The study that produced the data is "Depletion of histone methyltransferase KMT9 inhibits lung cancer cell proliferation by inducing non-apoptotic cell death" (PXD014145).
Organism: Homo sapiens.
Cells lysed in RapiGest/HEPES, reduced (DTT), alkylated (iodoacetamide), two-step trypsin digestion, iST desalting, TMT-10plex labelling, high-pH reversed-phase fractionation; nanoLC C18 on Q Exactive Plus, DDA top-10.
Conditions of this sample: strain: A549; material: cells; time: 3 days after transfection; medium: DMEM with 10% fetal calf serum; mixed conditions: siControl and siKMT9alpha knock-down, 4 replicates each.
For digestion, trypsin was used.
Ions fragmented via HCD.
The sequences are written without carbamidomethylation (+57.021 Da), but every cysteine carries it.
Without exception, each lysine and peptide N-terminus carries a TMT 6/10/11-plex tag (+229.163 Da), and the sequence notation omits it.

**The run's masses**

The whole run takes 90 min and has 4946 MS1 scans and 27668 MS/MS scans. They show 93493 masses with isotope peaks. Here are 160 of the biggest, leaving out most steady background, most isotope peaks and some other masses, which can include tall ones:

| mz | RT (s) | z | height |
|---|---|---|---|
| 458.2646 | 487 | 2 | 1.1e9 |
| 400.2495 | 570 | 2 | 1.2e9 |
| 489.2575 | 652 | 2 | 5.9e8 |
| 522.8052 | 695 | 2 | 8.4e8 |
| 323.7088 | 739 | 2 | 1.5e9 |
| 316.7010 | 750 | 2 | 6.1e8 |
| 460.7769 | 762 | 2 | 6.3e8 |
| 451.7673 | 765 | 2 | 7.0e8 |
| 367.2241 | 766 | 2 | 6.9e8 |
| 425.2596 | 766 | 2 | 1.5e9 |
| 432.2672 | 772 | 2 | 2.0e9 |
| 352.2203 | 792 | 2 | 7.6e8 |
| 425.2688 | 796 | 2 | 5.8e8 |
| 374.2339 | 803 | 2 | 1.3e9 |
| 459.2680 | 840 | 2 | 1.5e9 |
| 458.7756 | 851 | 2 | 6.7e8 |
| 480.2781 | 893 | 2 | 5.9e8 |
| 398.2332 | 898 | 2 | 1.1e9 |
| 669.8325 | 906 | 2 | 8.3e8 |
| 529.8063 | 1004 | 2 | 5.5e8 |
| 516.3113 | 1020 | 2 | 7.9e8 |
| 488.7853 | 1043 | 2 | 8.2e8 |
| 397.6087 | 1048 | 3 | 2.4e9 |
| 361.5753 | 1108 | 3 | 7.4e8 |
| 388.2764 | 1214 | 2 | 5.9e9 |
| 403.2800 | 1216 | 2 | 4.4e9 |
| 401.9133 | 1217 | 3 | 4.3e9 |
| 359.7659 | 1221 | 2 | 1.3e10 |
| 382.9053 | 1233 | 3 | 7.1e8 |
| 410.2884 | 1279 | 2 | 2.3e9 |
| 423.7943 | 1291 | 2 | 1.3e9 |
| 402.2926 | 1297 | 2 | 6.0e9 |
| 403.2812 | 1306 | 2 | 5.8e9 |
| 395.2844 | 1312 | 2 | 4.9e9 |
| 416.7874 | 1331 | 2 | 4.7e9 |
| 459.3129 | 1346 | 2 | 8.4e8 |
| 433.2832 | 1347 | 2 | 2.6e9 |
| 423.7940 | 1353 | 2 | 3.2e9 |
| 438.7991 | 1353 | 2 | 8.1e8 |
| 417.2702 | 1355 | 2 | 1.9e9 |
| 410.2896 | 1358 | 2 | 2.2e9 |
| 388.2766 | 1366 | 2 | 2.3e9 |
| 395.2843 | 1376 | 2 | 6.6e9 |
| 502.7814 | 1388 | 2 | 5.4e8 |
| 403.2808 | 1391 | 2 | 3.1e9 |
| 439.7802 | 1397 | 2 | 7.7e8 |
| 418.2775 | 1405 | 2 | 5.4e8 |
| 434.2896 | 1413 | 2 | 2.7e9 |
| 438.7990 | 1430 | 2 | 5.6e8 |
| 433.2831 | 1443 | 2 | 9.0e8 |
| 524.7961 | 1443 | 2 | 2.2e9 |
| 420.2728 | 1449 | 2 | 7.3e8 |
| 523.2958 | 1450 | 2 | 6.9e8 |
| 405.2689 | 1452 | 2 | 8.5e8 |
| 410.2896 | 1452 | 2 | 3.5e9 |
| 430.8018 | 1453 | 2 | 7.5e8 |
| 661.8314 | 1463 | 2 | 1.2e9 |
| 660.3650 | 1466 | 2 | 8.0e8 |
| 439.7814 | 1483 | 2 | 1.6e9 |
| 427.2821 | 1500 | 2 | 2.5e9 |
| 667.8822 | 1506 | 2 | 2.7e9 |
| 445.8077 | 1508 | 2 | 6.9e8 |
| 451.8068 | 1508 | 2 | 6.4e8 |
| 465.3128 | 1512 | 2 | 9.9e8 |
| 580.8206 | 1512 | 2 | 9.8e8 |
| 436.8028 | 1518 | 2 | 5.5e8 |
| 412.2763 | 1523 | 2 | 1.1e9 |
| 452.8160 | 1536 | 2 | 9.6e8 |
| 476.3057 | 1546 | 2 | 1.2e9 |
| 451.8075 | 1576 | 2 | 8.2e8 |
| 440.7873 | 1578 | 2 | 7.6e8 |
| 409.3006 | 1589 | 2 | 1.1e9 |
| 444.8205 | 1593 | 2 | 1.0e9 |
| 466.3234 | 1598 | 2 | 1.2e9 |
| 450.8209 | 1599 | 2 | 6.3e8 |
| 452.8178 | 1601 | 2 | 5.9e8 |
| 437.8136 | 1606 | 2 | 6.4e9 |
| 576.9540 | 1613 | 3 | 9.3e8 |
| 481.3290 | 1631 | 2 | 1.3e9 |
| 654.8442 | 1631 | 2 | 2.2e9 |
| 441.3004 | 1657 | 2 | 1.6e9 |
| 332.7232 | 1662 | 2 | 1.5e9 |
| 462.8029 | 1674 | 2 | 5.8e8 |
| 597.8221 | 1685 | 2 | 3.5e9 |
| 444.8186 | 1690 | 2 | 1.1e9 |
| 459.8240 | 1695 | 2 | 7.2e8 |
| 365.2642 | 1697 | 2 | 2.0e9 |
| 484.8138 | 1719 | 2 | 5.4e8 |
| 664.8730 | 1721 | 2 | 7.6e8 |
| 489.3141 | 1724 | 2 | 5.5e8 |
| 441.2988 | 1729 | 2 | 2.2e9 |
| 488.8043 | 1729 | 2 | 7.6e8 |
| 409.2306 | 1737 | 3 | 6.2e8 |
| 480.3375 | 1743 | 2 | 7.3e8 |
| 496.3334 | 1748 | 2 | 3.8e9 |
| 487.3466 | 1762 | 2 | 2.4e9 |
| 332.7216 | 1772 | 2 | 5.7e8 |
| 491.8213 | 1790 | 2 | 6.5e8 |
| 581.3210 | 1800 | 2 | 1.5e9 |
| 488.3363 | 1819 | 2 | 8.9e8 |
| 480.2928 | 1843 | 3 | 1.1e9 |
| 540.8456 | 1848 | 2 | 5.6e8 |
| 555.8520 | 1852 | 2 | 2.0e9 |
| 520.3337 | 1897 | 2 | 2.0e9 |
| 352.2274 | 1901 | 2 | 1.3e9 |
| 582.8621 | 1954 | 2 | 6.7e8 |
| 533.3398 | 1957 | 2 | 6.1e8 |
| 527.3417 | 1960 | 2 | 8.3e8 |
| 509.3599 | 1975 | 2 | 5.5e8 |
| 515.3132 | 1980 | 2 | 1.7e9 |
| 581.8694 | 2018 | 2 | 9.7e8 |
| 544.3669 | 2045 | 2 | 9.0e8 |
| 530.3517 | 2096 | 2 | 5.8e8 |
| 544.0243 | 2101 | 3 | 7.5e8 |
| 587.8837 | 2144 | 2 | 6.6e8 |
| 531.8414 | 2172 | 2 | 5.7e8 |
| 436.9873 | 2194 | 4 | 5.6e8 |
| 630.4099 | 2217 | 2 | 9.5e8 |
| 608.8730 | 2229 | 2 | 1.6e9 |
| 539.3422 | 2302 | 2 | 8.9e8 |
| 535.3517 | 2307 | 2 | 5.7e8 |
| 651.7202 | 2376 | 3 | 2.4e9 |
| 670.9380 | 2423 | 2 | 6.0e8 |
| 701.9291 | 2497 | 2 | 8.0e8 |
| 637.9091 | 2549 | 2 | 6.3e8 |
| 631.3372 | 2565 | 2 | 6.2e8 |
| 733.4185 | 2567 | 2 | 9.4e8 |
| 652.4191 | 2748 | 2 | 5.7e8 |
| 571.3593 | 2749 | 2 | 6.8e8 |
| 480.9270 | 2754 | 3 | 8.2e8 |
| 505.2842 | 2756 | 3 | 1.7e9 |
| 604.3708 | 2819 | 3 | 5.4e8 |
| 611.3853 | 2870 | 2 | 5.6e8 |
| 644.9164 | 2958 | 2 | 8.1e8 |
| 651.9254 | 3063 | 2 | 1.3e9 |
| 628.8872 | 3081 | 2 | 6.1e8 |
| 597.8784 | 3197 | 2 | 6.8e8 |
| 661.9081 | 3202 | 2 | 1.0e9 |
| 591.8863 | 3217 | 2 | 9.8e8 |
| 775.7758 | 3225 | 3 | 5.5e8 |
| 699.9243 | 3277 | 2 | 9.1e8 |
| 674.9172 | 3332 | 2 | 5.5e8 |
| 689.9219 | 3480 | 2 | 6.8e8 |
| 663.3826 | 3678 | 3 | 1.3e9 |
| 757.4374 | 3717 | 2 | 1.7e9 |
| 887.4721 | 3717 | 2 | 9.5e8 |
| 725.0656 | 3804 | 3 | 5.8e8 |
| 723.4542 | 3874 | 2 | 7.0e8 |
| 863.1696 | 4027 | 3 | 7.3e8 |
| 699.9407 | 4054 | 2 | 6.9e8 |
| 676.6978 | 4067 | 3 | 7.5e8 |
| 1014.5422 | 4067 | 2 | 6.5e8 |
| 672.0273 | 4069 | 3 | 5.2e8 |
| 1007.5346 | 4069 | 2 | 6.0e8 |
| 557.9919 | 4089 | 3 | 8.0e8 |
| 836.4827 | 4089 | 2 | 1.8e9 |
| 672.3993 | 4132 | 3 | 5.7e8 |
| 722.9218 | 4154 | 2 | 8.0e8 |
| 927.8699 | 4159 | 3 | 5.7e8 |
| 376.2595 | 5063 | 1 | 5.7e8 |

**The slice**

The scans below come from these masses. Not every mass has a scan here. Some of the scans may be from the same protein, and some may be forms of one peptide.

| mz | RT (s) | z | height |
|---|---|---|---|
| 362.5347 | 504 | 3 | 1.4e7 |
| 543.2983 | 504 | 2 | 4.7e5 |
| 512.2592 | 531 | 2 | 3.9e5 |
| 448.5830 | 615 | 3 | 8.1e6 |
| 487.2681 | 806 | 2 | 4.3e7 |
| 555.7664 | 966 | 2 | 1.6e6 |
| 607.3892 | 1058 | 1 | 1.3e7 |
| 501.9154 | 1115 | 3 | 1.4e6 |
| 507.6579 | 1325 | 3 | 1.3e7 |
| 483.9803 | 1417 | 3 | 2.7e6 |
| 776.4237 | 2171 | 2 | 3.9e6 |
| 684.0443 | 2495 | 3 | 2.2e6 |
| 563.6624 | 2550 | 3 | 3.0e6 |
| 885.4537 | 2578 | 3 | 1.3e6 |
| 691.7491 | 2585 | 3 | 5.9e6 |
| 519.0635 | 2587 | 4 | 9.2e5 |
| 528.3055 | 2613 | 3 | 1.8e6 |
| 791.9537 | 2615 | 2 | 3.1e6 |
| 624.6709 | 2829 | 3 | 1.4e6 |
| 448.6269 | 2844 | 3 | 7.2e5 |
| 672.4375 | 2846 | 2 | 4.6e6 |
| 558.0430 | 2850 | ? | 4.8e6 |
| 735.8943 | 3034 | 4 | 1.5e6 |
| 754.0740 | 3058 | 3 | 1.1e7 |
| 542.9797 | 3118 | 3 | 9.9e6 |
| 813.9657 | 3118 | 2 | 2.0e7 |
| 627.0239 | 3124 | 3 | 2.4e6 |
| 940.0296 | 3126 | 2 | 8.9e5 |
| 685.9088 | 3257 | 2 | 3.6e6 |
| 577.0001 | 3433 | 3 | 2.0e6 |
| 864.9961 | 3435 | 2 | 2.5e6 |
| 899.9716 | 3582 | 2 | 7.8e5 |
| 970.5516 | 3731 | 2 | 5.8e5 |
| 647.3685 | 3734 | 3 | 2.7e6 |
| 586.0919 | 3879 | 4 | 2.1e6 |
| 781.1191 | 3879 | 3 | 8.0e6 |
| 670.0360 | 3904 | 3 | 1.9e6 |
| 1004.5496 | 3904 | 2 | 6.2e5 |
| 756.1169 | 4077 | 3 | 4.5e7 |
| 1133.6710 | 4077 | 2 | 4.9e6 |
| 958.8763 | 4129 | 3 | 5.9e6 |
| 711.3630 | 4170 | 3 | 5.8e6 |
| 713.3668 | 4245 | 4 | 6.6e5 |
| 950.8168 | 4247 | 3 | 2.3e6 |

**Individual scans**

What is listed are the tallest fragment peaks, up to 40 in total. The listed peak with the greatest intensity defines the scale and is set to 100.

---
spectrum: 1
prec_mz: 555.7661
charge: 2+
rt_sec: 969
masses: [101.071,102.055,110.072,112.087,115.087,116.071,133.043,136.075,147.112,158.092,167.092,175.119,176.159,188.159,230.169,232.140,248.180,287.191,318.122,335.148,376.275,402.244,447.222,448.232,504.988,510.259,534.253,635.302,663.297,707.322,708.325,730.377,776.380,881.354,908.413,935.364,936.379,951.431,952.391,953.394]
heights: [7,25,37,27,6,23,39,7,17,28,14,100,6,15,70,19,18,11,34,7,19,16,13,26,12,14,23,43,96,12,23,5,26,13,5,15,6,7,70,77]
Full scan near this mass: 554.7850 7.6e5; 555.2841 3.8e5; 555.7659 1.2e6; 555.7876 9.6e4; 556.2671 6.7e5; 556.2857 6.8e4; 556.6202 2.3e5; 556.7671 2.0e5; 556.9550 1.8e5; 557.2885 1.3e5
What it could be:
- GCSELCR, firm
Source protein: Signal-induced proliferation-associated 1-like protein 2 (SIPA1L2, Q9P2F8)
Ions assigned: 175.12 y1; 335.15 y2; 448.23 y3; 287.19 b1; 447.22 b2; 534.25 b3; 663.30 b4; 776.38 b5; 158.09 y1-NH3; 318.12 y2-NH3; 635.30 a4; 102.06 imm. E; 112.09 imm. R-NH3; 133.04 imm. C(cam); 230.17 intact tag

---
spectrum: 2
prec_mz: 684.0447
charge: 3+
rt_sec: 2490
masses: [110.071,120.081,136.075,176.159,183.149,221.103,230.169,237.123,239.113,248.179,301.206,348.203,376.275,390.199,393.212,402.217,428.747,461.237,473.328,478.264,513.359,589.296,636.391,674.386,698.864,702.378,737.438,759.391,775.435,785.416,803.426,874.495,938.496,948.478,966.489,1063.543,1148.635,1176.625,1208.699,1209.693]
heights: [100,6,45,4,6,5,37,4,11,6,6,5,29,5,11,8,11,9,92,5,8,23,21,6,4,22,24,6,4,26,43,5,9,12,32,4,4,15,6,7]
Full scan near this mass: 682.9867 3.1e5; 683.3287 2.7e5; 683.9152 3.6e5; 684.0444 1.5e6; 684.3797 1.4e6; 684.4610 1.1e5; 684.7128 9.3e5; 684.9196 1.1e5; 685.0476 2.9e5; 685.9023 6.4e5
What it could be:
- ACQLTYPLHTYPK, firm
Source protein: Transmembrane protein 59 (TMEM59, Q9BXS4)
Ions assigned: 376.28 y1; 473.33 y2; 636.39 y3; 737.44 y4; 874.50 y5; 301.21 b1; 461.24 b2; 589.30 b3; 702.38 b4; 803.43 b5; 966.49 b6; 1063.54 b7; 1176.63 b8; 428.75 y5-H2O++; 785.42 b5-H2O; 948.48 b6-H2O; 698.86 b10-H2O++; 674.39 a4; 775.44 a5; 938.50 a6; 1148.64 a8; 221.10 int. HT-H2O; 239.11 int. HT; 348.20 int. PLH; 110.07 imm. H; 136.08 imm. Y; 230.17 intact tag

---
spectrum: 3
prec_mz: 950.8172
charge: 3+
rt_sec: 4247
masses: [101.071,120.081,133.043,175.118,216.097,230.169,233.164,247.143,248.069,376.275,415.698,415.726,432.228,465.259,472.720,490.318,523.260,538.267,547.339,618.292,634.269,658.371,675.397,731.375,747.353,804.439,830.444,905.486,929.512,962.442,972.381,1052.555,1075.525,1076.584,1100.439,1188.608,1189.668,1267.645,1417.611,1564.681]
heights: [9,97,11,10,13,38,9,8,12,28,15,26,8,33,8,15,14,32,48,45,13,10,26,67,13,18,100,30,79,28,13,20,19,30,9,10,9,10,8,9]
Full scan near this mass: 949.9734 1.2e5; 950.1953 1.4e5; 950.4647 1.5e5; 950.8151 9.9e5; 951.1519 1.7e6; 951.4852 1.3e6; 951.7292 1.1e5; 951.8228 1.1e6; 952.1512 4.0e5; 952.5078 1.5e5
What it could be:
- SDADLVVFLSCFSQFTEQGNK, firm
Source protein: 2'-5'-oligoadenylate synthase 3 (OAS3, Q9Y6K5)
Ions assigned: 376.28 y1; 490.32 y2; 547.34 y3; 675.40 y4; 804.44 y5; 905.49 y6; 1052.56 y7; 1267.65 y9; 432.23 b2; 618.29 b4; 731.38 b5; 830.44 b6; 929.51 b7; 1076.58 b8; 1189.67 b9; 658.37 y4-NH3; 216.10 int. SQ; 247.14 int. VF; 248.07 int. SC; 101.07 imm. Q; 120.08 imm. F; 133.04 imm. C(cam); 230.17 intact tag
Probably mixed in: DECITNLLVFGFLQSCSDNSFR (3+), giving 175.12 y1; 523.26 y4; 634.27 b3; 747.35 b4; 962.44 b6; 972.38 y8; 1075.53 b7; 1100.44 y9; 1188.61 b8; 1417.61 y12; 1564.68 y13

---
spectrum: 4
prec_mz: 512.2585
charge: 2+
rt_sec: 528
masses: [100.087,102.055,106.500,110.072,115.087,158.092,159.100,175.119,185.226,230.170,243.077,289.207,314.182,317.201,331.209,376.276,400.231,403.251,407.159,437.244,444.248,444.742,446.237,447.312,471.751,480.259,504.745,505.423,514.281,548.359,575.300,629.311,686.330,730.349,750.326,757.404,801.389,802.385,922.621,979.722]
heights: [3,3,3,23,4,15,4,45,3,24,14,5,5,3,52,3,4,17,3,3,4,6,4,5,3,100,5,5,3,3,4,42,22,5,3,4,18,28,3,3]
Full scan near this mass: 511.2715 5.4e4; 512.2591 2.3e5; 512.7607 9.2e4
What it could be: no peptide assigned

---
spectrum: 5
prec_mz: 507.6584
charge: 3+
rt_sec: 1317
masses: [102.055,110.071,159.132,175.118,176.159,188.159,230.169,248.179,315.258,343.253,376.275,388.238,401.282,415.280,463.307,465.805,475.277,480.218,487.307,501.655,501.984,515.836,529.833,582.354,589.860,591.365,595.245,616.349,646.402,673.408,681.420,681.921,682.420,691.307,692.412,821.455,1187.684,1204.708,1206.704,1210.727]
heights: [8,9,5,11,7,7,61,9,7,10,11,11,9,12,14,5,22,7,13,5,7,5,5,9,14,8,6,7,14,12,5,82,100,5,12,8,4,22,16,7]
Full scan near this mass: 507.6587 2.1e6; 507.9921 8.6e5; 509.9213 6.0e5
What it could be:
- LKETQSK, firm
Source protein: Ankycorbin (RAI14, Q9P0K7)
Ions assigned: 376.28 y1; 463.31 y2; 591.37 y3; 692.41 y4; 821.46 y5; 589.86 y6++; 343.25 b1; 415.28 b3++; 465.81 b4++; 529.83 b5++; 315.26 a1; 501.66 p-H2O+++; 501.98 p-NH3+++; 102.06 imm. E; 230.17 intact tag

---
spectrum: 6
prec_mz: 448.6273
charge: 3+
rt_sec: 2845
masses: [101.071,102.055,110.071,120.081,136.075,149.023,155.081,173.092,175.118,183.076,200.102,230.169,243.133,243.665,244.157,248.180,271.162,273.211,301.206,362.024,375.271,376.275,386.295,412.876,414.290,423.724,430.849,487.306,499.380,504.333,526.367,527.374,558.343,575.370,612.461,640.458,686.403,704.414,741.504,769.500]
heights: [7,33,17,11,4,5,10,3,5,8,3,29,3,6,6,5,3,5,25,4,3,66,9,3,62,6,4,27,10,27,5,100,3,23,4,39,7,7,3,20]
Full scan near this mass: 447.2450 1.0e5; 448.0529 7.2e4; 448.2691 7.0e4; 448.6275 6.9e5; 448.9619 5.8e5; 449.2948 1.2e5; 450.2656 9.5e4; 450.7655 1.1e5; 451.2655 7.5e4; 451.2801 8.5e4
What it could be:
- ALLLEAQK, firm
Source protein: Mitochondrial potassium channel (CCDC51, Q96ER9) (or a close relative)
Ions assigned: 376.28 y1; 504.33 y2; 575.37 y3; 704.41 y4; 301.21 b1; 414.29 b2; 527.37 b3; 640.46 b4; 769.50 b5; 487.31 y2-NH3; 244.16 y2-NH3++; 558.34 y3-NH3; 686.40 y4-H2O; 273.21 a1; 386.30 a2; 499.38 a3; 612.46 a4; 741.50 a5; 200.10 int. AQ; 243.13 int. LE; 101.07 imm. Q; 102.06 imm. E; 230.17 intact tag

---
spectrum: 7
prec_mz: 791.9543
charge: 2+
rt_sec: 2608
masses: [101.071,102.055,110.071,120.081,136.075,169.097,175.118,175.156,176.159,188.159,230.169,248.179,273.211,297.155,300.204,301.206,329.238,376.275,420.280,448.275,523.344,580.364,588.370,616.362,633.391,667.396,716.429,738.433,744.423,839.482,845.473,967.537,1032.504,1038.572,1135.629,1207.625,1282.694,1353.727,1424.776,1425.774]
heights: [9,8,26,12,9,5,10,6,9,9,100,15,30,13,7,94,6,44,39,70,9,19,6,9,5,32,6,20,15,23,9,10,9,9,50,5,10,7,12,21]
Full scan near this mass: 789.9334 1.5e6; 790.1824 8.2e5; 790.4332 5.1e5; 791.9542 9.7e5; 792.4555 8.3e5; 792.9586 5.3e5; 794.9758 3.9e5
What it could be:
- AFPAQTASGFK, firm
Source protein: BAR/IMD domain-containing adapter protein 2 (BAIAP2, Q9UQB8)
Ions assigned: 376.28 y1; 523.34 y2; 580.36 y3; 667.40 y4; 738.43 y5; 839.48 y6; 967.54 y7; 1038.57 y8; 1135.63 y9; 1282.69 y10; 301.21 b1; 448.28 b2; 616.36 b4; 744.42 b5; 845.47 b6; 1207.63 b10; 273.21 a1; 420.28 a2; 588.37 a4; 716.43 a5; 169.10 int. PA; 297.16 int. PAQ; 101.07 imm. Q; 120.08 imm. F; 230.17 intact tag

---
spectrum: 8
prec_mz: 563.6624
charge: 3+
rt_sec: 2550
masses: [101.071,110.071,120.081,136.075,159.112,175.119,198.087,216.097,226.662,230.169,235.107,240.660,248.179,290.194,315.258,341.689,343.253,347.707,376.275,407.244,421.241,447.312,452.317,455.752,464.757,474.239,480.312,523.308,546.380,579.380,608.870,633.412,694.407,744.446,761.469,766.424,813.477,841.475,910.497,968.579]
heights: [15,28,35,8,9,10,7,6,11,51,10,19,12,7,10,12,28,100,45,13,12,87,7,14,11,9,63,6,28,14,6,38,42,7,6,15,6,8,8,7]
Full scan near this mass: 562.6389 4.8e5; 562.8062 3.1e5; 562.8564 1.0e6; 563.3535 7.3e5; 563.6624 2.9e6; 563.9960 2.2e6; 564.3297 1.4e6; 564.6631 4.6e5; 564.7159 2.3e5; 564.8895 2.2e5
What it could be:
- IHVDFSQSVAK, firm
Source protein: Peptidyl-prolyl cis-trans isomerase-like 4 (PPIL4, Q8WUA2)
Ions assigned: 376.28 y1; 447.31 y2; 546.38 y3; 633.41 y4; 761.47 y5; 343.25 b1; 480.31 b2; 240.66 b2++; 579.38 b3; 290.19 b3++; 694.41 b4; 347.71 b4++; 841.48 b5; 421.24 b5++; 464.76 b6++; 744.45 y5-NH3; 910.50 b6-H2O; 455.75 b6-H2O++; 315.26 a1; 452.32 a2; 813.48 a5; 198.09 int. SQ-H2O; 216.10 int. SQ; 235.11 int. FS; 101.07 imm. Q; 110.07 imm. H; 120.08 imm. F; 230.17 intact tag

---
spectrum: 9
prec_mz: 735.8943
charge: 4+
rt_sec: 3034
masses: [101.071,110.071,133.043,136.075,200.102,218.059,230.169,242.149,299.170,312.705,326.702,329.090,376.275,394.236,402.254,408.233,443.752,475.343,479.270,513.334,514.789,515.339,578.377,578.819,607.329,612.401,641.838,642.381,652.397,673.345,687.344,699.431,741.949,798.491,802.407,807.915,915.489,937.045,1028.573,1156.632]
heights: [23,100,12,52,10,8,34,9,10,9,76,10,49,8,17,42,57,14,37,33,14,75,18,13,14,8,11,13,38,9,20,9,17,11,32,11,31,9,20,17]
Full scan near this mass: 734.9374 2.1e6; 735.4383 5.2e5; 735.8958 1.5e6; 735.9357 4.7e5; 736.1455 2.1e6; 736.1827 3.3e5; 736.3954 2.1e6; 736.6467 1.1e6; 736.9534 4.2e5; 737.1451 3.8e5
What it could be:
- TALHYAAAQGCLQAVQILCEHK, firm
Source protein: Ankycorbin (RAI14, Q9P0K7)
Ions assigned: 376.28 y1; 513.33 y2; 642.38 y3; 802.41 y4; 915.49 y5; 402.25 b2; 515.34 b3; 652.40 b4; 326.70 b4++; 408.23 b5++; 443.75 b6++; 479.27 b7++; 1028.57 b8; 514.79 b8++; 1156.63 b9; 578.82 b9++; 607.33 b10++; 687.34 b11++; 807.92 b13++; 200.10 int. AQ; 218.06 int. GC; 242.15 int. LQ; 299.17 int. QAV; 101.07 imm. Q; 110.07 imm. H; 133.04 imm. C(cam); 136.08 imm. Y; 230.17 intact tag

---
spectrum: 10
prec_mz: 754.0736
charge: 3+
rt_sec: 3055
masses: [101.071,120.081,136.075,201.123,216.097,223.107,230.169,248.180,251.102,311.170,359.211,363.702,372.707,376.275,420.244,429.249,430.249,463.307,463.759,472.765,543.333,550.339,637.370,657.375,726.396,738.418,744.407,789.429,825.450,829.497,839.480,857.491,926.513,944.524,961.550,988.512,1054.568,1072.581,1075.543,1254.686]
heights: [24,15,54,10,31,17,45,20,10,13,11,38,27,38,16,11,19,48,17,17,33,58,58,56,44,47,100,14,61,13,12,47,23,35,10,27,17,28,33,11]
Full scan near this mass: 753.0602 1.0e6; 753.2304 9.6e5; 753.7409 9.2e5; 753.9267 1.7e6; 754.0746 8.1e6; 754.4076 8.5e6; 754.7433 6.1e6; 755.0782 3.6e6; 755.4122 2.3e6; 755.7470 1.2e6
What it could be:
- EALNSLSQLSYSTSSSK, firm
Source protein: Ankycorbin (RAI14, Q9P0K7)
Ions assigned: 376.28 y1; 463.31 y2; 550.34 y3; 637.37 y4; 738.42 y5; 825.45 y6; 988.51 y7; 1075.54 y8; 359.21 b1; 430.25 b2; 543.33 b3; 657.38 b4; 744.41 b5; 857.49 b6; 944.52 b7; 1072.58 b8; 726.40 b5-H2O; 839.48 b6-H2O; 926.51 b7-H2O; 1054.57 b8-H2O; 1254.69 b10-H2O; 829.50 a6; 201.12 int. SL; 216.10 int. SQ; 223.11 int. SY-CO; 251.10 int. SY; 101.07 imm. Q; 136.08 imm. Y; 230.17 intact tag

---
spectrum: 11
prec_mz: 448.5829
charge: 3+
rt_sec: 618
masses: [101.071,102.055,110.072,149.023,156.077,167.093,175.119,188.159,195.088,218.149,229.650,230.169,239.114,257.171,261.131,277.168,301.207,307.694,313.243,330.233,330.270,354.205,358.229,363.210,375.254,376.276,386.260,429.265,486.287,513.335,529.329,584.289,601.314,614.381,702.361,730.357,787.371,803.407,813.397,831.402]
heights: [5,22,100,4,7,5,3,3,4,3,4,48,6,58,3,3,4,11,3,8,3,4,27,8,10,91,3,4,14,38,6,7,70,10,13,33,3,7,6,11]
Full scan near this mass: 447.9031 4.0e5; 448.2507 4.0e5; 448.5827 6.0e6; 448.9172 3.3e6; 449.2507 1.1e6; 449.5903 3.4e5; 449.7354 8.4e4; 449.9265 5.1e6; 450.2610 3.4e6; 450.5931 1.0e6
What it could be:
- QQDETHK, firm
Source protein: Testis-expressed protein 10 (TEX10, Q9NXF1)
Ions assigned: 376.28 y1; 513.34 y2; 257.17 y2++; 614.38 y3; 307.69 y3++; 358.23 b1; 486.29 b2; 601.31 b3; 730.36 b4; 831.40 b5; 363.21 y4-H2O++; 584.29 b3-NH3; 813.40 b5-H2O; 330.23 a1; 702.36 a4; 803.41 a5; 239.11 int. TH; 101.07 imm. Q; 102.06 imm. E; 110.07 imm. H; 230.17 intact tag

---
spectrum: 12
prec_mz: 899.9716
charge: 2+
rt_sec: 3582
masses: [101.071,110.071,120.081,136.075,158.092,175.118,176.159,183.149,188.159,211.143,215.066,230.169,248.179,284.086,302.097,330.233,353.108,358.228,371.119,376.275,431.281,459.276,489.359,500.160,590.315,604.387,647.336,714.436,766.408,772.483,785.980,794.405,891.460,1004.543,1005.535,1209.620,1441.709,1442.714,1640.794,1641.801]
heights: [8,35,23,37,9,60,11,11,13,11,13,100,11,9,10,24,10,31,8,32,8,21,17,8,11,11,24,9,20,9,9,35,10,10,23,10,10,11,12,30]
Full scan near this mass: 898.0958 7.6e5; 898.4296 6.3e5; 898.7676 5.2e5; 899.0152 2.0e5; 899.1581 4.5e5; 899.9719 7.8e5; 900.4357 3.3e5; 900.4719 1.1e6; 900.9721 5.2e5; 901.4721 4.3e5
What it could be:
- QTMGFPLLTYQDR, firm
Source protein: DNA-directed RNA polymerase I subunit RPA2 (POLR1B, Q9H9Y6)
Ions assigned: 175.12 y1; 1005.54 y8; 1209.62 y10; 1441.71 y12; 358.23 b1; 459.28 b2; 590.32 b3; 647.34 b4; 794.41 b5; 891.46 b6; 1004.54 b7; 158.09 y1-NH3; 330.23 a1; 431.28 a2; 766.41 a5; 183.15 int. PL-CO; 211.14 int. PL; 101.07 imm. Q; 120.08 imm. F; 136.08 imm. Y; 230.17 intact tag; 1442.71 y12 iso1

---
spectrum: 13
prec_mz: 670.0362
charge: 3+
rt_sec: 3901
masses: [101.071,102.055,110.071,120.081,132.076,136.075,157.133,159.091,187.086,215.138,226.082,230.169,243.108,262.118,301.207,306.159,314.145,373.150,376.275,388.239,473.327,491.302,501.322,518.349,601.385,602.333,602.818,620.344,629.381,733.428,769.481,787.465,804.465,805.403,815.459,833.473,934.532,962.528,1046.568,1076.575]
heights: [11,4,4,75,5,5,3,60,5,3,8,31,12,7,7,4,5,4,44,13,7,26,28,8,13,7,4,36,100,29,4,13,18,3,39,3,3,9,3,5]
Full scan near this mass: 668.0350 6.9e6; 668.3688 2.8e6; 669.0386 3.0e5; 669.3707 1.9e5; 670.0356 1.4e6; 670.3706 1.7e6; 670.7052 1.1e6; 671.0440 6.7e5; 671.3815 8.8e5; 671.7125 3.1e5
What it could be:
- ASLQWFNQALEDK, firm
Source protein: Nuclear envelope pore membrane protein POM 121 (POM121, Q96HA1) (or a close relative)
Ions assigned: 376.28 y1; 491.30 y2; 620.34 y3; 733.43 y4; 804.47 y5; 1046.57 y7; 301.21 b1; 388.24 b2; 501.32 b3; 629.38 b4; 815.46 b5; 962.53 b6; 1076.58 b7; 602.33 y3-H2O; 473.33 a3; 601.39 a4; 787.47 a5; 934.53 a6; 243.11 int. NQ; 262.12 int. FN; 314.15 int. NQA; 101.07 imm. Q; 102.06 imm. E; 120.08 imm. F; 159.09 imm. W; 230.17 intact tag

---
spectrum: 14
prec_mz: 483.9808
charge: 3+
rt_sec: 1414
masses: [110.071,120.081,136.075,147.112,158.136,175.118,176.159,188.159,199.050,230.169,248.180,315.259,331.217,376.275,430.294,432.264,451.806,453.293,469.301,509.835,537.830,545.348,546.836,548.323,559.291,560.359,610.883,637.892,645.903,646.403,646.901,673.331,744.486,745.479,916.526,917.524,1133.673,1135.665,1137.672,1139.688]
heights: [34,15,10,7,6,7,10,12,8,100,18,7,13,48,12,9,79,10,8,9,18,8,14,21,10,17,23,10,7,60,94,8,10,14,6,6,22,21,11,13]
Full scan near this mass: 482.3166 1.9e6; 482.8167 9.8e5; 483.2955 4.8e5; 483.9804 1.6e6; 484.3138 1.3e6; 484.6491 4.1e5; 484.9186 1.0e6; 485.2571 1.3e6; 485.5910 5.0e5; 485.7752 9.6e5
What it could be:
- TTLKGDK, firm
Source protein: Zinc finger protein 185 (ZNF185, O15231)
Ions assigned: 376.28 y1; 548.32 y3; 453.29 y4++; 509.84 y5++; 560.36 y6++; 331.22 b1; 432.26 b2; 545.35 b3; 451.81 b4++; 537.83 b6++; 230.17 intact tag

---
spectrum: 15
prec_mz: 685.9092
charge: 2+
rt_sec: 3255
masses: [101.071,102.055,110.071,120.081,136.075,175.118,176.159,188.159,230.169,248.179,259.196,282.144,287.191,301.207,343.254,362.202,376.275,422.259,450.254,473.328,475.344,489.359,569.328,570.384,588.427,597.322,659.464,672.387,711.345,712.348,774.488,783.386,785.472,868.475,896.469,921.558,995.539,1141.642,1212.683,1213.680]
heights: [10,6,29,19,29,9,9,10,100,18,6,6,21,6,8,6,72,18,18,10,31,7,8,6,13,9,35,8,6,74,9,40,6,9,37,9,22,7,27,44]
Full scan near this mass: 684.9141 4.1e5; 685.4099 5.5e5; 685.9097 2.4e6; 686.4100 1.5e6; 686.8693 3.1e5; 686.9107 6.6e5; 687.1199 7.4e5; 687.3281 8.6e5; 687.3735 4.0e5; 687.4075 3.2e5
What it could be:
- GYFDALVK, firm
Source protein: BAR/IMD domain-containing adapter protein 2 (BAIAP2, Q9UQB8)
Ions assigned: 376.28 y1; 475.34 y2; 588.43 y3; 659.46 y4; 774.49 y5; 921.56 y6; 287.19 b1; 450.25 b2; 597.32 b3; 712.35 b4; 783.39 b5; 896.47 b6; 995.54 b7; 259.20 a1; 422.26 a2; 569.33 a3; 868.48 a6; 120.08 imm. F; 136.08 imm. Y; 230.17 intact tag

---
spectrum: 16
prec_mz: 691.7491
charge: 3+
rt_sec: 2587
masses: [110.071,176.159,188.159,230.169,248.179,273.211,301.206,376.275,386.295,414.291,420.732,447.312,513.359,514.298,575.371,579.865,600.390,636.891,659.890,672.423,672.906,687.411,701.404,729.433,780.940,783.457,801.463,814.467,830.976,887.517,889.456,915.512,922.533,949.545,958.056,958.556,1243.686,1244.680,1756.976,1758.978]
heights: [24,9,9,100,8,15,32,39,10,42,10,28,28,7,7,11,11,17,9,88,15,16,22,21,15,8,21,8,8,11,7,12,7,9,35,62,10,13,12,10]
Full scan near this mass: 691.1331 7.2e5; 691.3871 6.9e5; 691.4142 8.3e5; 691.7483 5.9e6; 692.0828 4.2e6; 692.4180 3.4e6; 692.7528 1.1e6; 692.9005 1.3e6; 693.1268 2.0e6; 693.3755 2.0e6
What it could be:
- ALVSEWKEPQAK, firm
Source protein: DNA damage-binding protein 1 (DDB1, Q16531)
Ions assigned: 376.28 y1; 447.31 y2; 575.37 y3; 672.42 y4; 801.46 y5; 579.87 y6++; 672.91 y7++; 780.94 y9++; 301.21 b1; 414.29 b2; 513.36 b3; 600.39 b4; 729.43 b5; 915.51 b6; 636.89 b7++; 701.40 b8++; 783.46 y5-H2O; 273.21 a1; 386.30 a2; 887.52 a6; 230.17 intact tag

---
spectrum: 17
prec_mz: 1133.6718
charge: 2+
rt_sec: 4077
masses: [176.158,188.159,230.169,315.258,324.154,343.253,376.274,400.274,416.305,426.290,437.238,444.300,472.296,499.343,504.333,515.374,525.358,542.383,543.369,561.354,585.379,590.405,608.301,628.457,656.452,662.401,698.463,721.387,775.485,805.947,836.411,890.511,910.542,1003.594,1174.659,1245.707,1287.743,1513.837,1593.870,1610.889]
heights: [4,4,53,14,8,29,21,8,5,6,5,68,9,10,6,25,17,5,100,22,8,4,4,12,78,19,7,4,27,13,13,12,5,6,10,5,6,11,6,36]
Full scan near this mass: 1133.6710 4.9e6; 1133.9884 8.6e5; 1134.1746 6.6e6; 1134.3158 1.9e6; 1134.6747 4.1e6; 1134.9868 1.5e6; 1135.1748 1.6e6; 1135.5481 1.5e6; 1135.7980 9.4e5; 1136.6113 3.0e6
What it could be:
- LTVLPPELGNLDLTGQK, firm
Source protein: Ras suppressor protein 1 (RSU1, Q15404)
Ions assigned: 376.27 y1; 504.33 y2; 561.35 y3; 662.40 y4; 775.49 y5; 890.51 y6; 1003.59 y7; 1174.66 y9; 1287.74 y10; 1513.84 y12; 1610.89 y13; 805.95 y13++; 343.25 b1; 444.30 b2; 543.37 b3; 656.45 b4; 1593.87 y13-NH3; 426.29 b2-H2O; 525.36 b3-H2O; 315.26 a1; 416.31 a2; 515.37 a3; 628.46 a4; 324.15 int. PPE; 437.24 int. LPPE; 608.30 int. PPELGN; 230.17 intact tag

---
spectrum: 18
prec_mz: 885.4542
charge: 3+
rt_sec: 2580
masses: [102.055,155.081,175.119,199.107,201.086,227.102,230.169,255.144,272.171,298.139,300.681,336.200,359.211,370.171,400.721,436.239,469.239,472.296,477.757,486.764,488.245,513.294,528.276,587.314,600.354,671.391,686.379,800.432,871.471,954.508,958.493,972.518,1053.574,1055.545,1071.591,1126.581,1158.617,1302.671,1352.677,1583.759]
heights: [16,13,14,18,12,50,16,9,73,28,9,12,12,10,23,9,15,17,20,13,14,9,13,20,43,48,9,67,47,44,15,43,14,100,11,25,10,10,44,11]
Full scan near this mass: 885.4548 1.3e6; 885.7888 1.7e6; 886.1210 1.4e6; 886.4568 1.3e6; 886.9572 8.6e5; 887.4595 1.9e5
What it could be:
- ELQAEATVSGSPEAPGTNVVSEPR, good
- ELQAEATVSGSPEAPGNTVVSEPR, speculative
Source protein: UBX domain-containing protein 6 (UBXN6, Q9BZV1)
Ions assigned (top candidate): 175.12 y1; 272.17 y2; 488.25 y4; 587.31 y5; 686.38 y6; 958.49 y9; 1055.55 y10; 528.28 y10++; 1126.58 y11; 1352.68 y13; 1583.76 y16; 359.21 b1; 472.30 b2; 600.35 b3; 671.39 b4; 800.43 b5; 871.47 b6; 972.52 b7; 1071.59 b8; 1158.62 b9; 1302.67 b11; 255.14 y2-NH3; 954.51 b7-H2O; 1053.57 b8-H2O; 155.08 int. PG; 199.11 int. PE-CO; 201.09 int. AE; 227.10 int. PE; 298.14 int. PEA; 370.17 int. PGTN; 469.24 int. PGTNV; 102.06 imm. E; 230.17 intact tag

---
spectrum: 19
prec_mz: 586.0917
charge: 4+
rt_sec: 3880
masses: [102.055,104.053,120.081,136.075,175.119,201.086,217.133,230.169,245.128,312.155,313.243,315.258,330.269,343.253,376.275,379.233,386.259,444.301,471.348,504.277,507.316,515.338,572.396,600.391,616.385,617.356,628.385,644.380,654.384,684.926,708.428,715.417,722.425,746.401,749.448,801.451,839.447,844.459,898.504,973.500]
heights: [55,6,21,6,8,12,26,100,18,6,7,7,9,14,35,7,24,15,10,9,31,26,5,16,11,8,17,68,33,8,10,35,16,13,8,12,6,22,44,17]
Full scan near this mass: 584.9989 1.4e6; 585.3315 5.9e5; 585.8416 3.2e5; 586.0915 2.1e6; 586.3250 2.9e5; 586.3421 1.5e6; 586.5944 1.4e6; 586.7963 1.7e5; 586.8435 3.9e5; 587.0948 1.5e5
What it could be:
- LTAEAEELKPFFMK, firm
Source protein: Sterol O-acyltransferase 1 (SOAT1, P35610)
Ions assigned: 376.28 y1; 507.32 y2; 654.38 y3; 801.45 y4; 898.50 y5; 628.39 y6++; 684.93 y7++; 749.45 y8++; 343.25 b1; 444.30 b2; 515.34 b3; 644.38 b4; 715.42 b5; 844.46 b6; 973.50 b7; 722.43 b9++; 315.26 a1; 616.39 a4; 201.09 int. AE; 217.13 int. PF-CO; 245.13 int. PF; 471.35 int. LK; 600.39 int. ELK; 102.06 imm. E; 104.05 imm. M; 120.08 imm. F; 230.17 intact tag

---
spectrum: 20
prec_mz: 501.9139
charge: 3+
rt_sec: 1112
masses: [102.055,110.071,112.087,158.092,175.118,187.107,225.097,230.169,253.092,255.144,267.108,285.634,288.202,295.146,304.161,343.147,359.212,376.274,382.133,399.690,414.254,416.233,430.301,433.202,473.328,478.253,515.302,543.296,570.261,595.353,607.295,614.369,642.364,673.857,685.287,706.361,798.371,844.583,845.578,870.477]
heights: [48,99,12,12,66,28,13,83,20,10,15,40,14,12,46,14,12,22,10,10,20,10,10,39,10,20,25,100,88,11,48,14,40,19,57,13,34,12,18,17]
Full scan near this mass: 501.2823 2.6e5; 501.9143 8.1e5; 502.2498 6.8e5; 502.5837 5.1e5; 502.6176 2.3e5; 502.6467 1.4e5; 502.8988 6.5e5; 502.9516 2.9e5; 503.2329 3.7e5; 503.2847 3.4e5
What it could be:
- M[+15.9949]TEVLDHEER, firm
Source protein: Tuftelin-interacting protein 11 (TFIP11, Q9UBB9)
Ions assigned: 175.12 y1; 304.16 y2; 433.20 y3; 570.26 y4; 285.63 y4++; 685.29 y5; 343.15 y5++; 798.37 y6; 399.69 y6++; 478.25 b2; 607.30 b3; 706.36 b4; 158.09 y1-NH3; 414.25 b2-CH4SO; 543.30 b3-CH4SO; 642.36 b4-CH4SO; 870.48 b6-CH4SO; 225.10 int. DH-CO; 253.09 int. DH; 267.11 int. HE; 382.13 int. DHE; 102.06 imm. E; 110.07 imm. H; 112.09 imm. R-NH3; 230.17 intact tag

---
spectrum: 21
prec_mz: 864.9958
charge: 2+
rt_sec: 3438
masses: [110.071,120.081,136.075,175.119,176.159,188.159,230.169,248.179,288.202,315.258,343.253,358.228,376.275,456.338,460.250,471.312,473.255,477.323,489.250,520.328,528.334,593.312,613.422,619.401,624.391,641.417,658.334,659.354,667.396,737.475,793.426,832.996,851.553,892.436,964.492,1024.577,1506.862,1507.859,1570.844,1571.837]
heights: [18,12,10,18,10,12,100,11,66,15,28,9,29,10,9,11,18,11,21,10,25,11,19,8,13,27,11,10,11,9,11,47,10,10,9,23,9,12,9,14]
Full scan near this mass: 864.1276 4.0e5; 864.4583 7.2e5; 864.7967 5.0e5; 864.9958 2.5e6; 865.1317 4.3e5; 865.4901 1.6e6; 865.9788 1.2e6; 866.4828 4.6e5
What it could be:
- LQGLPIVAGTM[+15.9949]DIR, firm
Source protein: RNA-binding protein 12 (RBM12, Q9NTZ6)
Ions assigned: 175.12 y1; 288.20 y2; 343.25 b1; 471.31 b2; 528.33 b3; 641.42 b4; 851.55 b6; 1024.58 y10-CH4SO; 624.39 b4-NH3; 315.26 a1; 613.42 a4; 833.00 p-CH4SO++; 230.17 intact tag

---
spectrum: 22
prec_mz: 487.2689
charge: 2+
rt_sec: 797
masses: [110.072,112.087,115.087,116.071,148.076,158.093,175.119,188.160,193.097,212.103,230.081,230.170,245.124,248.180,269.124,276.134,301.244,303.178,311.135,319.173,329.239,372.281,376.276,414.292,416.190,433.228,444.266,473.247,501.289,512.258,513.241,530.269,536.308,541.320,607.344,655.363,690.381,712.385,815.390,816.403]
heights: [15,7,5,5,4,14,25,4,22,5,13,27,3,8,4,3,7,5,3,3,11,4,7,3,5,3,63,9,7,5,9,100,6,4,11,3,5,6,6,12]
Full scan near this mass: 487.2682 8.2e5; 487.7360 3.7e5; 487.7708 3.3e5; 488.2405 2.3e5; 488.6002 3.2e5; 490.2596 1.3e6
What it could be:
- VDPNGSR, firm
Source protein: DNA damage-binding protein 1 (DDB1, Q16531)
Ions assigned: 175.12 y1; 319.17 y3; 530.27 y5; 329.24 b1; 444.27 b2; 541.32 b3; 655.36 b4; 712.39 b5; 158.09 y1-NH3; 245.12 y2-NH3; 416.19 y4-NH3; 512.26 y5-H2O; 513.24 y5-NH3; 301.24 a1; 212.10 int. PN; 269.12 int. PNG; 112.09 imm. R-NH3; 230.17 intact tag

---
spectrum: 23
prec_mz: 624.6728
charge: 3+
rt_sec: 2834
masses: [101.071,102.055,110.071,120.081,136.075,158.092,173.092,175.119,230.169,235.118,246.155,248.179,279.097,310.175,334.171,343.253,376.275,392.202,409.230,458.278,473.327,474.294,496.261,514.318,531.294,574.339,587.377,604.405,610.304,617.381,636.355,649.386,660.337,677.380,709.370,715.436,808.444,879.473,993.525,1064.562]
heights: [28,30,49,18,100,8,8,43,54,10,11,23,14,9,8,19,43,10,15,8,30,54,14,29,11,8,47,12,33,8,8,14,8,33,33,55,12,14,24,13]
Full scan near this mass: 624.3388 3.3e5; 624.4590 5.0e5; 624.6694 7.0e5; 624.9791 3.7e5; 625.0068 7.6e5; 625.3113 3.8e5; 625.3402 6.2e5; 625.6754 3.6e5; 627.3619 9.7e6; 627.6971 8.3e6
What it could be:
- LMLQYDAVVNSPHR, firm
Source protein: Solute carrier family 25 member 32 (SLC25A32, Q9H2D1)
Ions assigned: 175.12 y1; 409.23 y3; 496.26 y4; 610.30 y5; 709.37 y6; 808.44 y7; 879.47 y8; 343.25 b1; 474.29 b2; 587.38 b3; 715.44 b4; 993.53 b6; 1064.56 b7; 158.09 y1-NH3; 392.20 y3-NH3; 235.12 int. PH; 279.10 int. YD; 101.07 imm. Q; 110.07 imm. H; 136.08 imm. Y; 230.17 intact tag

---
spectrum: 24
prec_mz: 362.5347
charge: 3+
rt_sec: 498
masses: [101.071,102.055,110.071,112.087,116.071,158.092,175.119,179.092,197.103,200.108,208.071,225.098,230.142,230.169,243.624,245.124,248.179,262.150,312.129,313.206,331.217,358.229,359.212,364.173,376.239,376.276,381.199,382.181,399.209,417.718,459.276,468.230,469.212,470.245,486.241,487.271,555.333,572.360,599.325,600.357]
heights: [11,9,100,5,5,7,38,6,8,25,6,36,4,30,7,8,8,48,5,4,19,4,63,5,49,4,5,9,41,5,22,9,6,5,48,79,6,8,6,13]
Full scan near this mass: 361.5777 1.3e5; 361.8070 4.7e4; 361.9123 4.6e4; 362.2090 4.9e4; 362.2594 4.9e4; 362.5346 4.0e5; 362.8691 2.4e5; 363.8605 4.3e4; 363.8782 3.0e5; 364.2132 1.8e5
What it could be:
- EQLSHSR, firm
Source protein: Mitochondrial potassium channel (CCDC51, Q96ER9)
Ions assigned: 175.12 y1; 262.15 y2; 399.21 y3; 200.11 y3++; 486.24 y4; 243.62 y4++; 599.33 y5; 359.21 b1; 487.27 b2; 600.36 b3; 158.09 y1-NH3; 245.12 y2-NH3; 381.20 y3-H2O; 382.18 y3-NH3; 468.23 y4-H2O; 469.21 y4-NH3; 470.25 b2-NH3; 331.22 a1; 459.28 a2; 572.36 a3; 197.10 int. SH-CO; 225.10 int. SH; 312.13 int. SHS; 101.07 imm. Q; 102.06 imm. E; 110.07 imm. H; 112.09 imm. R-NH3; 230.17 intact tag

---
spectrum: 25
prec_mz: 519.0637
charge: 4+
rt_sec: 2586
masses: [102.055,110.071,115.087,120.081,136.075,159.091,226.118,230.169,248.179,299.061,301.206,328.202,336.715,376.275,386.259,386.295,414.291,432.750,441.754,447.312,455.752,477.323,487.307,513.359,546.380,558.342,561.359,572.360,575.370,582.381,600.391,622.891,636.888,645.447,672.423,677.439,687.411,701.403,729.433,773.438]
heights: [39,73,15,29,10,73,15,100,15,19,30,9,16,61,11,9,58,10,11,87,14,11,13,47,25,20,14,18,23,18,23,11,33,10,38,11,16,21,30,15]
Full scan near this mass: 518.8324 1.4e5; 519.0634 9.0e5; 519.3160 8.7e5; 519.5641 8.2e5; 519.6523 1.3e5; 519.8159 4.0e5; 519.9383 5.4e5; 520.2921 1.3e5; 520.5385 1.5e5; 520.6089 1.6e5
Same neutral mass as scan 16, in a different charge state and at about the same time. Recurring here: scan 16's b4, b5, b7++, b8++, y1, y2, y3 and y4.
What it could be:
- ALVSEWKEPQAK, firm
Source protein: DNA damage-binding protein 1 (DDB1, Q16531)
Ions assigned: 376.28 y1; 447.31 y2; 575.37 y3; 672.42 y4; 336.72 y4++; 301.21 b1; 414.29 b2; 513.36 b3; 600.39 b4; 729.43 b5; 636.89 b7++; 701.40 b8++; 558.34 y3-NH3; 328.20 y4-NH3++; 582.38 b4-H2O; 386.30 a2; 226.12 int. PQ; 487.31 int. KE; 102.06 imm. E; 159.09 imm. W; 230.17 intact tag

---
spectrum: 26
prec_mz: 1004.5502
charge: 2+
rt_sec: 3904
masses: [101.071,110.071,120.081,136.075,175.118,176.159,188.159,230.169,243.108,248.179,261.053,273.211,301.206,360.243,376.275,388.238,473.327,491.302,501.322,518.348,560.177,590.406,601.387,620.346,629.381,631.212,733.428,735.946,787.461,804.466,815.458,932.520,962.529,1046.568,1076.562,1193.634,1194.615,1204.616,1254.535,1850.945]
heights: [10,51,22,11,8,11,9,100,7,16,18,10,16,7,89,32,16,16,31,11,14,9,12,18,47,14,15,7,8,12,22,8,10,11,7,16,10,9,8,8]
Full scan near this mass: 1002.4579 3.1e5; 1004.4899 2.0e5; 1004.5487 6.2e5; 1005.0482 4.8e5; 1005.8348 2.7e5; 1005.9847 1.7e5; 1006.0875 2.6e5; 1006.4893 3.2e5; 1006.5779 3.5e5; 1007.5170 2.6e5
The same neutral mass as scan 13, at another charge and at about the same time. Shared peaks include scan 13's b6, b7, y1, y2, y3, y4, y5 and y7.
What it could be:
- ASLQWFNQALEDK, firm
Source protein: Nuclear envelope pore membrane protein POM 121 (POM121, Q96HA1) (or a close relative)
Ions assigned: 376.28 y1; 491.30 y2; 620.35 y3; 733.43 y4; 804.47 y5; 932.52 y6; 1046.57 y7; 1193.63 y8; 301.21 b1; 388.24 b2; 501.32 b3; 629.38 b4; 815.46 b5; 962.53 b6; 1076.56 b7; 1204.62 b8; 273.21 a1; 360.24 a2; 473.33 a3; 601.39 a4; 787.46 a5; 243.11 int. NQ; 101.07 imm. Q; 120.08 imm. F; 230.17 intact tag

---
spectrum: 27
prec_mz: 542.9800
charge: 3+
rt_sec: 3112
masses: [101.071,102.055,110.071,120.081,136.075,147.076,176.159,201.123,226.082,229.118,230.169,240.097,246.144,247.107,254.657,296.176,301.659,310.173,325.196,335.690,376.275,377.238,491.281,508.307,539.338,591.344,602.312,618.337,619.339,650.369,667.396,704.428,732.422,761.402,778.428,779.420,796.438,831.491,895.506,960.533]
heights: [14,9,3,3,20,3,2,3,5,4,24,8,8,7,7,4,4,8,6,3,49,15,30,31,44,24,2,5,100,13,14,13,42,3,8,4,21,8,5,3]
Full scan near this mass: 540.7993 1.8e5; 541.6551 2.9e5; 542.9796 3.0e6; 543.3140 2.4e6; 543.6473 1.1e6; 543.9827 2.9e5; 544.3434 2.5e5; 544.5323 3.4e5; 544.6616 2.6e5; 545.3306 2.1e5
What it could be:
- FNQLVEQYK, firm
Source protein: RNA-binding protein 28 (RBM28, Q9NW13)
Ions assigned: 376.28 y1; 539.34 y2; 667.40 y3; 796.44 y4; 895.51 y5; 377.24 b1; 491.28 b2; 619.34 b3; 732.42 b4; 831.49 b5; 960.53 b6; 650.37 y3-NH3; 778.43 y4-H2O; 602.31 b3-NH3; 591.34 a3; 704.43 a4; 201.12 int. VE-CO; 229.12 int. VE; 101.07 imm. Q; 102.06 imm. E; 120.08 imm. F; 136.08 imm. Y; 230.17 intact tag

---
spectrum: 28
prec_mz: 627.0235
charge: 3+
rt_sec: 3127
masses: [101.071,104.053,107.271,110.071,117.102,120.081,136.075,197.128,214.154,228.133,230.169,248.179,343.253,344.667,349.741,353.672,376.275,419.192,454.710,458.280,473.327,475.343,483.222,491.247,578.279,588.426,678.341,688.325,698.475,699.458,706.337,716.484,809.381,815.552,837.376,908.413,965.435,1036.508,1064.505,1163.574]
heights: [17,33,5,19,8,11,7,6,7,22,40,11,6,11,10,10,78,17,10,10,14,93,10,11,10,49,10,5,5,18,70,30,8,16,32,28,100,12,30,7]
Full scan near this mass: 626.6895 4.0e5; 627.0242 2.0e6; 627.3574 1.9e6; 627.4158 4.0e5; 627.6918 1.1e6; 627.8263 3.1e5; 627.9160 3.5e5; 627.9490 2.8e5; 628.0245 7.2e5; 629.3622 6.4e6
What it could be:
- TCSQMAGVVQLVK, firm
Source protein: Mitochondrial potassium channel (CCDC51, Q96ER9)
Ions assigned: 376.28 y1; 475.34 y2; 588.43 y3; 716.48 y4; 815.55 y5; 491.25 b2; 578.28 b3; 706.34 b4; 837.38 b5; 908.41 b6; 965.44 b7; 1064.51 b8; 1163.57 b9; 698.48 y4-H2O; 699.46 y4-NH3; 688.33 b4-H2O; 678.34 a4; 809.38 a5; 1036.51 a8; 228.13 int. VQ; 101.07 imm. Q; 104.05 imm. M; 230.17 intact tag

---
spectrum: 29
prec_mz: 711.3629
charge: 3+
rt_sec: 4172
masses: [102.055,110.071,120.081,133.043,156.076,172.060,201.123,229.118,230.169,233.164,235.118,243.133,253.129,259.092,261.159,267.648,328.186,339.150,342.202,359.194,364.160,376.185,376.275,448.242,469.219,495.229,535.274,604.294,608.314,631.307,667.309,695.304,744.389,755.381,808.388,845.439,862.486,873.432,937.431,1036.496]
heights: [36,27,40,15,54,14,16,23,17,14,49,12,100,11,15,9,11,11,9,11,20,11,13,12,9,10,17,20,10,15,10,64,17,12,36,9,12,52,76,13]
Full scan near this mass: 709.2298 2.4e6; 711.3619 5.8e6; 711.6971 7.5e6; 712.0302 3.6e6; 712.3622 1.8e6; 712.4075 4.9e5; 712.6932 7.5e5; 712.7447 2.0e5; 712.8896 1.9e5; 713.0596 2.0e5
What it could be: unassigned

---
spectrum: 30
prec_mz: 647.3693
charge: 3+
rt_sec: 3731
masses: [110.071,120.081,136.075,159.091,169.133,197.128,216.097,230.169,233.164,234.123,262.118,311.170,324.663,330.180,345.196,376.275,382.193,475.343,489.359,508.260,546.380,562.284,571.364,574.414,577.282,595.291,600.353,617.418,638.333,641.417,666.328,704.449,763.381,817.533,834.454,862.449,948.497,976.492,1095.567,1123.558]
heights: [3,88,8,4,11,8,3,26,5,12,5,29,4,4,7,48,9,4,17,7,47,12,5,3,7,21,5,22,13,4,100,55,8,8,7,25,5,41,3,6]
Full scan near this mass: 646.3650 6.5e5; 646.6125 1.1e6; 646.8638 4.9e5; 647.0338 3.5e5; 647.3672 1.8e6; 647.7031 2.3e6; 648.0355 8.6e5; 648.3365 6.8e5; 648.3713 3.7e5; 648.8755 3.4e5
What it could be:
- DYSAPVNFISAGLK, firm
Source protein: Tuftelin-interacting protein 11 (TFIP11, Q9UBB9)
Ions assigned: 376.28 y1; 489.36 y2; 546.38 y3; 617.42 y4; 704.45 y5; 817.53 y6; 345.20 b1; 508.26 b2; 595.29 b3; 666.33 b4; 763.38 b5; 862.45 b6; 976.49 b7; 1123.56 b8; 577.28 b3-H2O; 638.33 a4; 834.45 a6; 948.50 a7; 1095.57 a8; 169.13 int. PV-CO; 197.13 int. PV; 216.10 int. SAG; 234.12 int. NF-CO; 262.12 int. NF; 311.17 int. PVN; 120.08 imm. F; 136.08 imm. Y; 230.17 intact tag

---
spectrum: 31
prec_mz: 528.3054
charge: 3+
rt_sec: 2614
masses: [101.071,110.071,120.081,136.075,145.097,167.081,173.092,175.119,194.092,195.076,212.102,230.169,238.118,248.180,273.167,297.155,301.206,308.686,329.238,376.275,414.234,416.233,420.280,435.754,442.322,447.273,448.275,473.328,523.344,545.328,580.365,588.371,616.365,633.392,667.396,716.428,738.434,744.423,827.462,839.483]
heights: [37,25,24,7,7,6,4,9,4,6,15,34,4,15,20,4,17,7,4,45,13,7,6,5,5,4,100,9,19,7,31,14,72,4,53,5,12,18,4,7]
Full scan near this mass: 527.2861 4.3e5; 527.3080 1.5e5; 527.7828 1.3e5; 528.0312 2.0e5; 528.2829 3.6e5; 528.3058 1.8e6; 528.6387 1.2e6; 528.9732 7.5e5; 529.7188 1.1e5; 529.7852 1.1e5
The same neutral mass as scan 7, in a different charge state and at about the same time. Shared peaks include that scan's b4, b5, y1, y2, y3, y4, y5 and y6.
What it could be:
- AFPAQTASGFK, firm
Source protein: BAR/IMD domain-containing adapter protein 2 (BAIAP2, Q9UQB8)
Ions assigned: 376.28 y1; 523.34 y2; 580.37 y3; 667.40 y4; 738.43 y5; 839.48 y6; 301.21 b1; 448.28 b2; 545.33 b3; 616.37 b4; 744.42 b5; 827.46 b6-H2O; 420.28 a2; 588.37 a4; 716.43 a5; 145.10 int. TA-CO; 173.09 int. TA; 297.16 int. PAQ; 101.07 imm. Q; 120.08 imm. F; 230.17 intact tag

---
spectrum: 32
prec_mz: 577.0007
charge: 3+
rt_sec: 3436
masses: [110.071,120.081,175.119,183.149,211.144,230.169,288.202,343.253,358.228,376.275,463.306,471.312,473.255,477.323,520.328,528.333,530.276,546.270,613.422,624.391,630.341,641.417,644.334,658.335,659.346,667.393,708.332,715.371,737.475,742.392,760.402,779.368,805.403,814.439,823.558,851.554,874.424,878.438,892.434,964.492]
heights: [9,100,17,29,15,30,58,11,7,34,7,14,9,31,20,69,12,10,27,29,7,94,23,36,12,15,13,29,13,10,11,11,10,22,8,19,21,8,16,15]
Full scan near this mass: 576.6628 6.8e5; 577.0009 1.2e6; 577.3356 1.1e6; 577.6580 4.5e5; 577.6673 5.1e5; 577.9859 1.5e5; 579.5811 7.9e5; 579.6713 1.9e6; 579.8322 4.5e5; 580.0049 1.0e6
Same neutral mass as scan 21, in a different charge state and at about the same time. Recurring here: that scan's b1, b2, b3, b4, b6, y1 and y2.
What it could be:
- LQGLPIVAGTM[+15.9949]DIR, firm
Source protein: RNA-binding protein 12 (RBM12, Q9NTZ6)
Ions assigned: 175.12 y1; 288.20 y2; 708.33 y6; 779.37 y7; 878.44 y8; 343.25 b1; 471.31 b2; 528.33 b3; 641.42 b4; 851.55 b6; 644.33 y6-CH4SO; 715.37 y7-CH4SO; 814.44 y8-CH4SO; 624.39 b4-NH3; 613.42 a4; 823.56 a6; 230.17 intact tag
Probably mixed in: SGDGITFGVFGSK (3+), giving 376.28 y1; 463.31 y2; 520.33 y3; 546.27 b4; 667.39 y4; 760.40 b6; 964.49 b8

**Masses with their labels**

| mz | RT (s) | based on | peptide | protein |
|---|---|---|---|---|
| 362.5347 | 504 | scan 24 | EQLSHSR | CCDC51 |
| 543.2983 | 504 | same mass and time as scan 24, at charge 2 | EQLSHSR | CCDC51 |
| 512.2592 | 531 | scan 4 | unlabelled | - |
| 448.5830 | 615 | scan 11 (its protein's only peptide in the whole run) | QQDETHK | TEX10 (rests on one peptide) |
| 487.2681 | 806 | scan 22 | VDPNGSR | DDB1 |
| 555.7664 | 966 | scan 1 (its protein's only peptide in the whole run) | GCSELCR | SIPA1L2 (rests on one peptide) |
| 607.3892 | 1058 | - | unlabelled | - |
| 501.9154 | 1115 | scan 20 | M[+15.9949]TEVLDHEER | TFIP11 |
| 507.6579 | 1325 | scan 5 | LKETQSK | RAI14 |
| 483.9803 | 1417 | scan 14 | TTLKGDK | ZNF185 |
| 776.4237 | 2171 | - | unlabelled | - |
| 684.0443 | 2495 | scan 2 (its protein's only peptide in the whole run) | ACQLTYPLHTYPK | TMEM59 (rests on one peptide) |
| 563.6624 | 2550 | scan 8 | IHVDFSQSVAK | PPIL4 |
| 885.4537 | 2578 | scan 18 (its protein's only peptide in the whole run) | ELQAEATVSGSPEAPGTNVVSEPR | UBXN6 (rests on one peptide) |
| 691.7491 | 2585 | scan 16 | ALVSEWKEPQAK | DDB1 |
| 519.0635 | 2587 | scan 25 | ALVSEWKEPQAK | DDB1 |
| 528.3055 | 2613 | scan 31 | AFPAQTASGFK | BAIAP2 |
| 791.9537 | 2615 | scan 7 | AFPAQTASGFK | BAIAP2 |
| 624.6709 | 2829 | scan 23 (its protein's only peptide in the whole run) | LMLQYDAVVNSPHR | SLC25A32 (rests on one peptide) |
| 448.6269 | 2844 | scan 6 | ALLLEAQK | CCDC51 (or a close relative) |
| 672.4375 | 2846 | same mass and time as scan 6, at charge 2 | ALLLEAQK | CCDC51 (or a close relative) |
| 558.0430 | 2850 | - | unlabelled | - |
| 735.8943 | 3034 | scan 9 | TALHYAAAQGCLQAVQILCEHK | RAI14 |
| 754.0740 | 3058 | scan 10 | EALNSLSQLSYSTSSSK | RAI14 |
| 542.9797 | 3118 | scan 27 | FNQLVEQYK | RBM28 |
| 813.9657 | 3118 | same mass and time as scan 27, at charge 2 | FNQLVEQYK | RBM28 |
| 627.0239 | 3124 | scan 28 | TCSQMAGVVQLVK | CCDC51 |
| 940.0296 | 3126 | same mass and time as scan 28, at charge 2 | TCSQMAGVVQLVK | CCDC51 |
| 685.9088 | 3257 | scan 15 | GYFDALVK | BAIAP2 |
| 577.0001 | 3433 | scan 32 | LQGLPIVAGTM[+15.9949]DIR | RBM12 |
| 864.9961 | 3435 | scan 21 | LQGLPIVAGTM[+15.9949]DIR | RBM12 |
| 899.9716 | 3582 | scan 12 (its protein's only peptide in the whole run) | QTMGFPLLTYQDR | POLR1B (rests on one peptide) |
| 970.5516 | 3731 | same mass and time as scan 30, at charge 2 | DYSAPVNFISAGLK | TFIP11 |
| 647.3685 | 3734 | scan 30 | DYSAPVNFISAGLK | TFIP11 |
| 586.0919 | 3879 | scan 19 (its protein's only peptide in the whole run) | LTAEAEELKPFFMK | SOAT1 (rests on one peptide) |
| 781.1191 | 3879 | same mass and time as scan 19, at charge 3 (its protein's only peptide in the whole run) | LTAEAEELKPFFMK | SOAT1 (rests on one peptide) |
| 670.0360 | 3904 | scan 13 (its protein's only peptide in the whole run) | ASLQWFNQALEDK | POM121 (or a close relative) (rests on one peptide) |
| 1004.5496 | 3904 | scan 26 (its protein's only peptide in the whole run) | ASLQWFNQALEDK | POM121 (or a close relative) (rests on one peptide) |
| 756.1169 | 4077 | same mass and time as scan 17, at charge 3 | LTVLPPELGNLDLTGQK | RSU1 |
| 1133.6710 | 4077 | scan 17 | LTVLPPELGNLDLTGQK | RSU1 |
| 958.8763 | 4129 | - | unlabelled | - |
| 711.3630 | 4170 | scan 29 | unlabelled | - |
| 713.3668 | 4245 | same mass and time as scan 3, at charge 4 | SDADLVVFLSCFSQFTEQGNK | OAS3 |
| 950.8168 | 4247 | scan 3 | SDADLVVFLSCFSQFTEQGNK | OAS3 |

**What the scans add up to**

- Scans 5, 9 and 10: 3 peptides of Ankycorbin (RAI14, Q9P0K7). These scans cover residues 121-142, 485-491 and 896-912 of its 980 residues.
- Scans 6, 24 and 28: 3 peptides of Mitochondrial potassium channel (CCDC51, Q96ER9). These scans cover residues 232-239, 305-311 and 330-342 of its 411 residues. 1 of the peptides could also come from a close relative.
- Scans 7, 15 and 31: 2 peptides of BAR/IMD domain-containing adapter protein 2 (BAIAP2, Q9UQB8). These scans cover residues 51-58 and 477-487 of its 552 residues.
- Scans 16, 22 and 25: 2 peptides of DNA damage-binding protein 1 (DDB1, Q16531). These scans cover residues 264-270 and 485-496 of its 1140 residues.
- Scans 20 and 30: 2 peptides of Tuftelin-interacting protein 11 (TFIP11, Q9UBB9). These scans cover residues 73-86 and 359-368 of its 837 residues.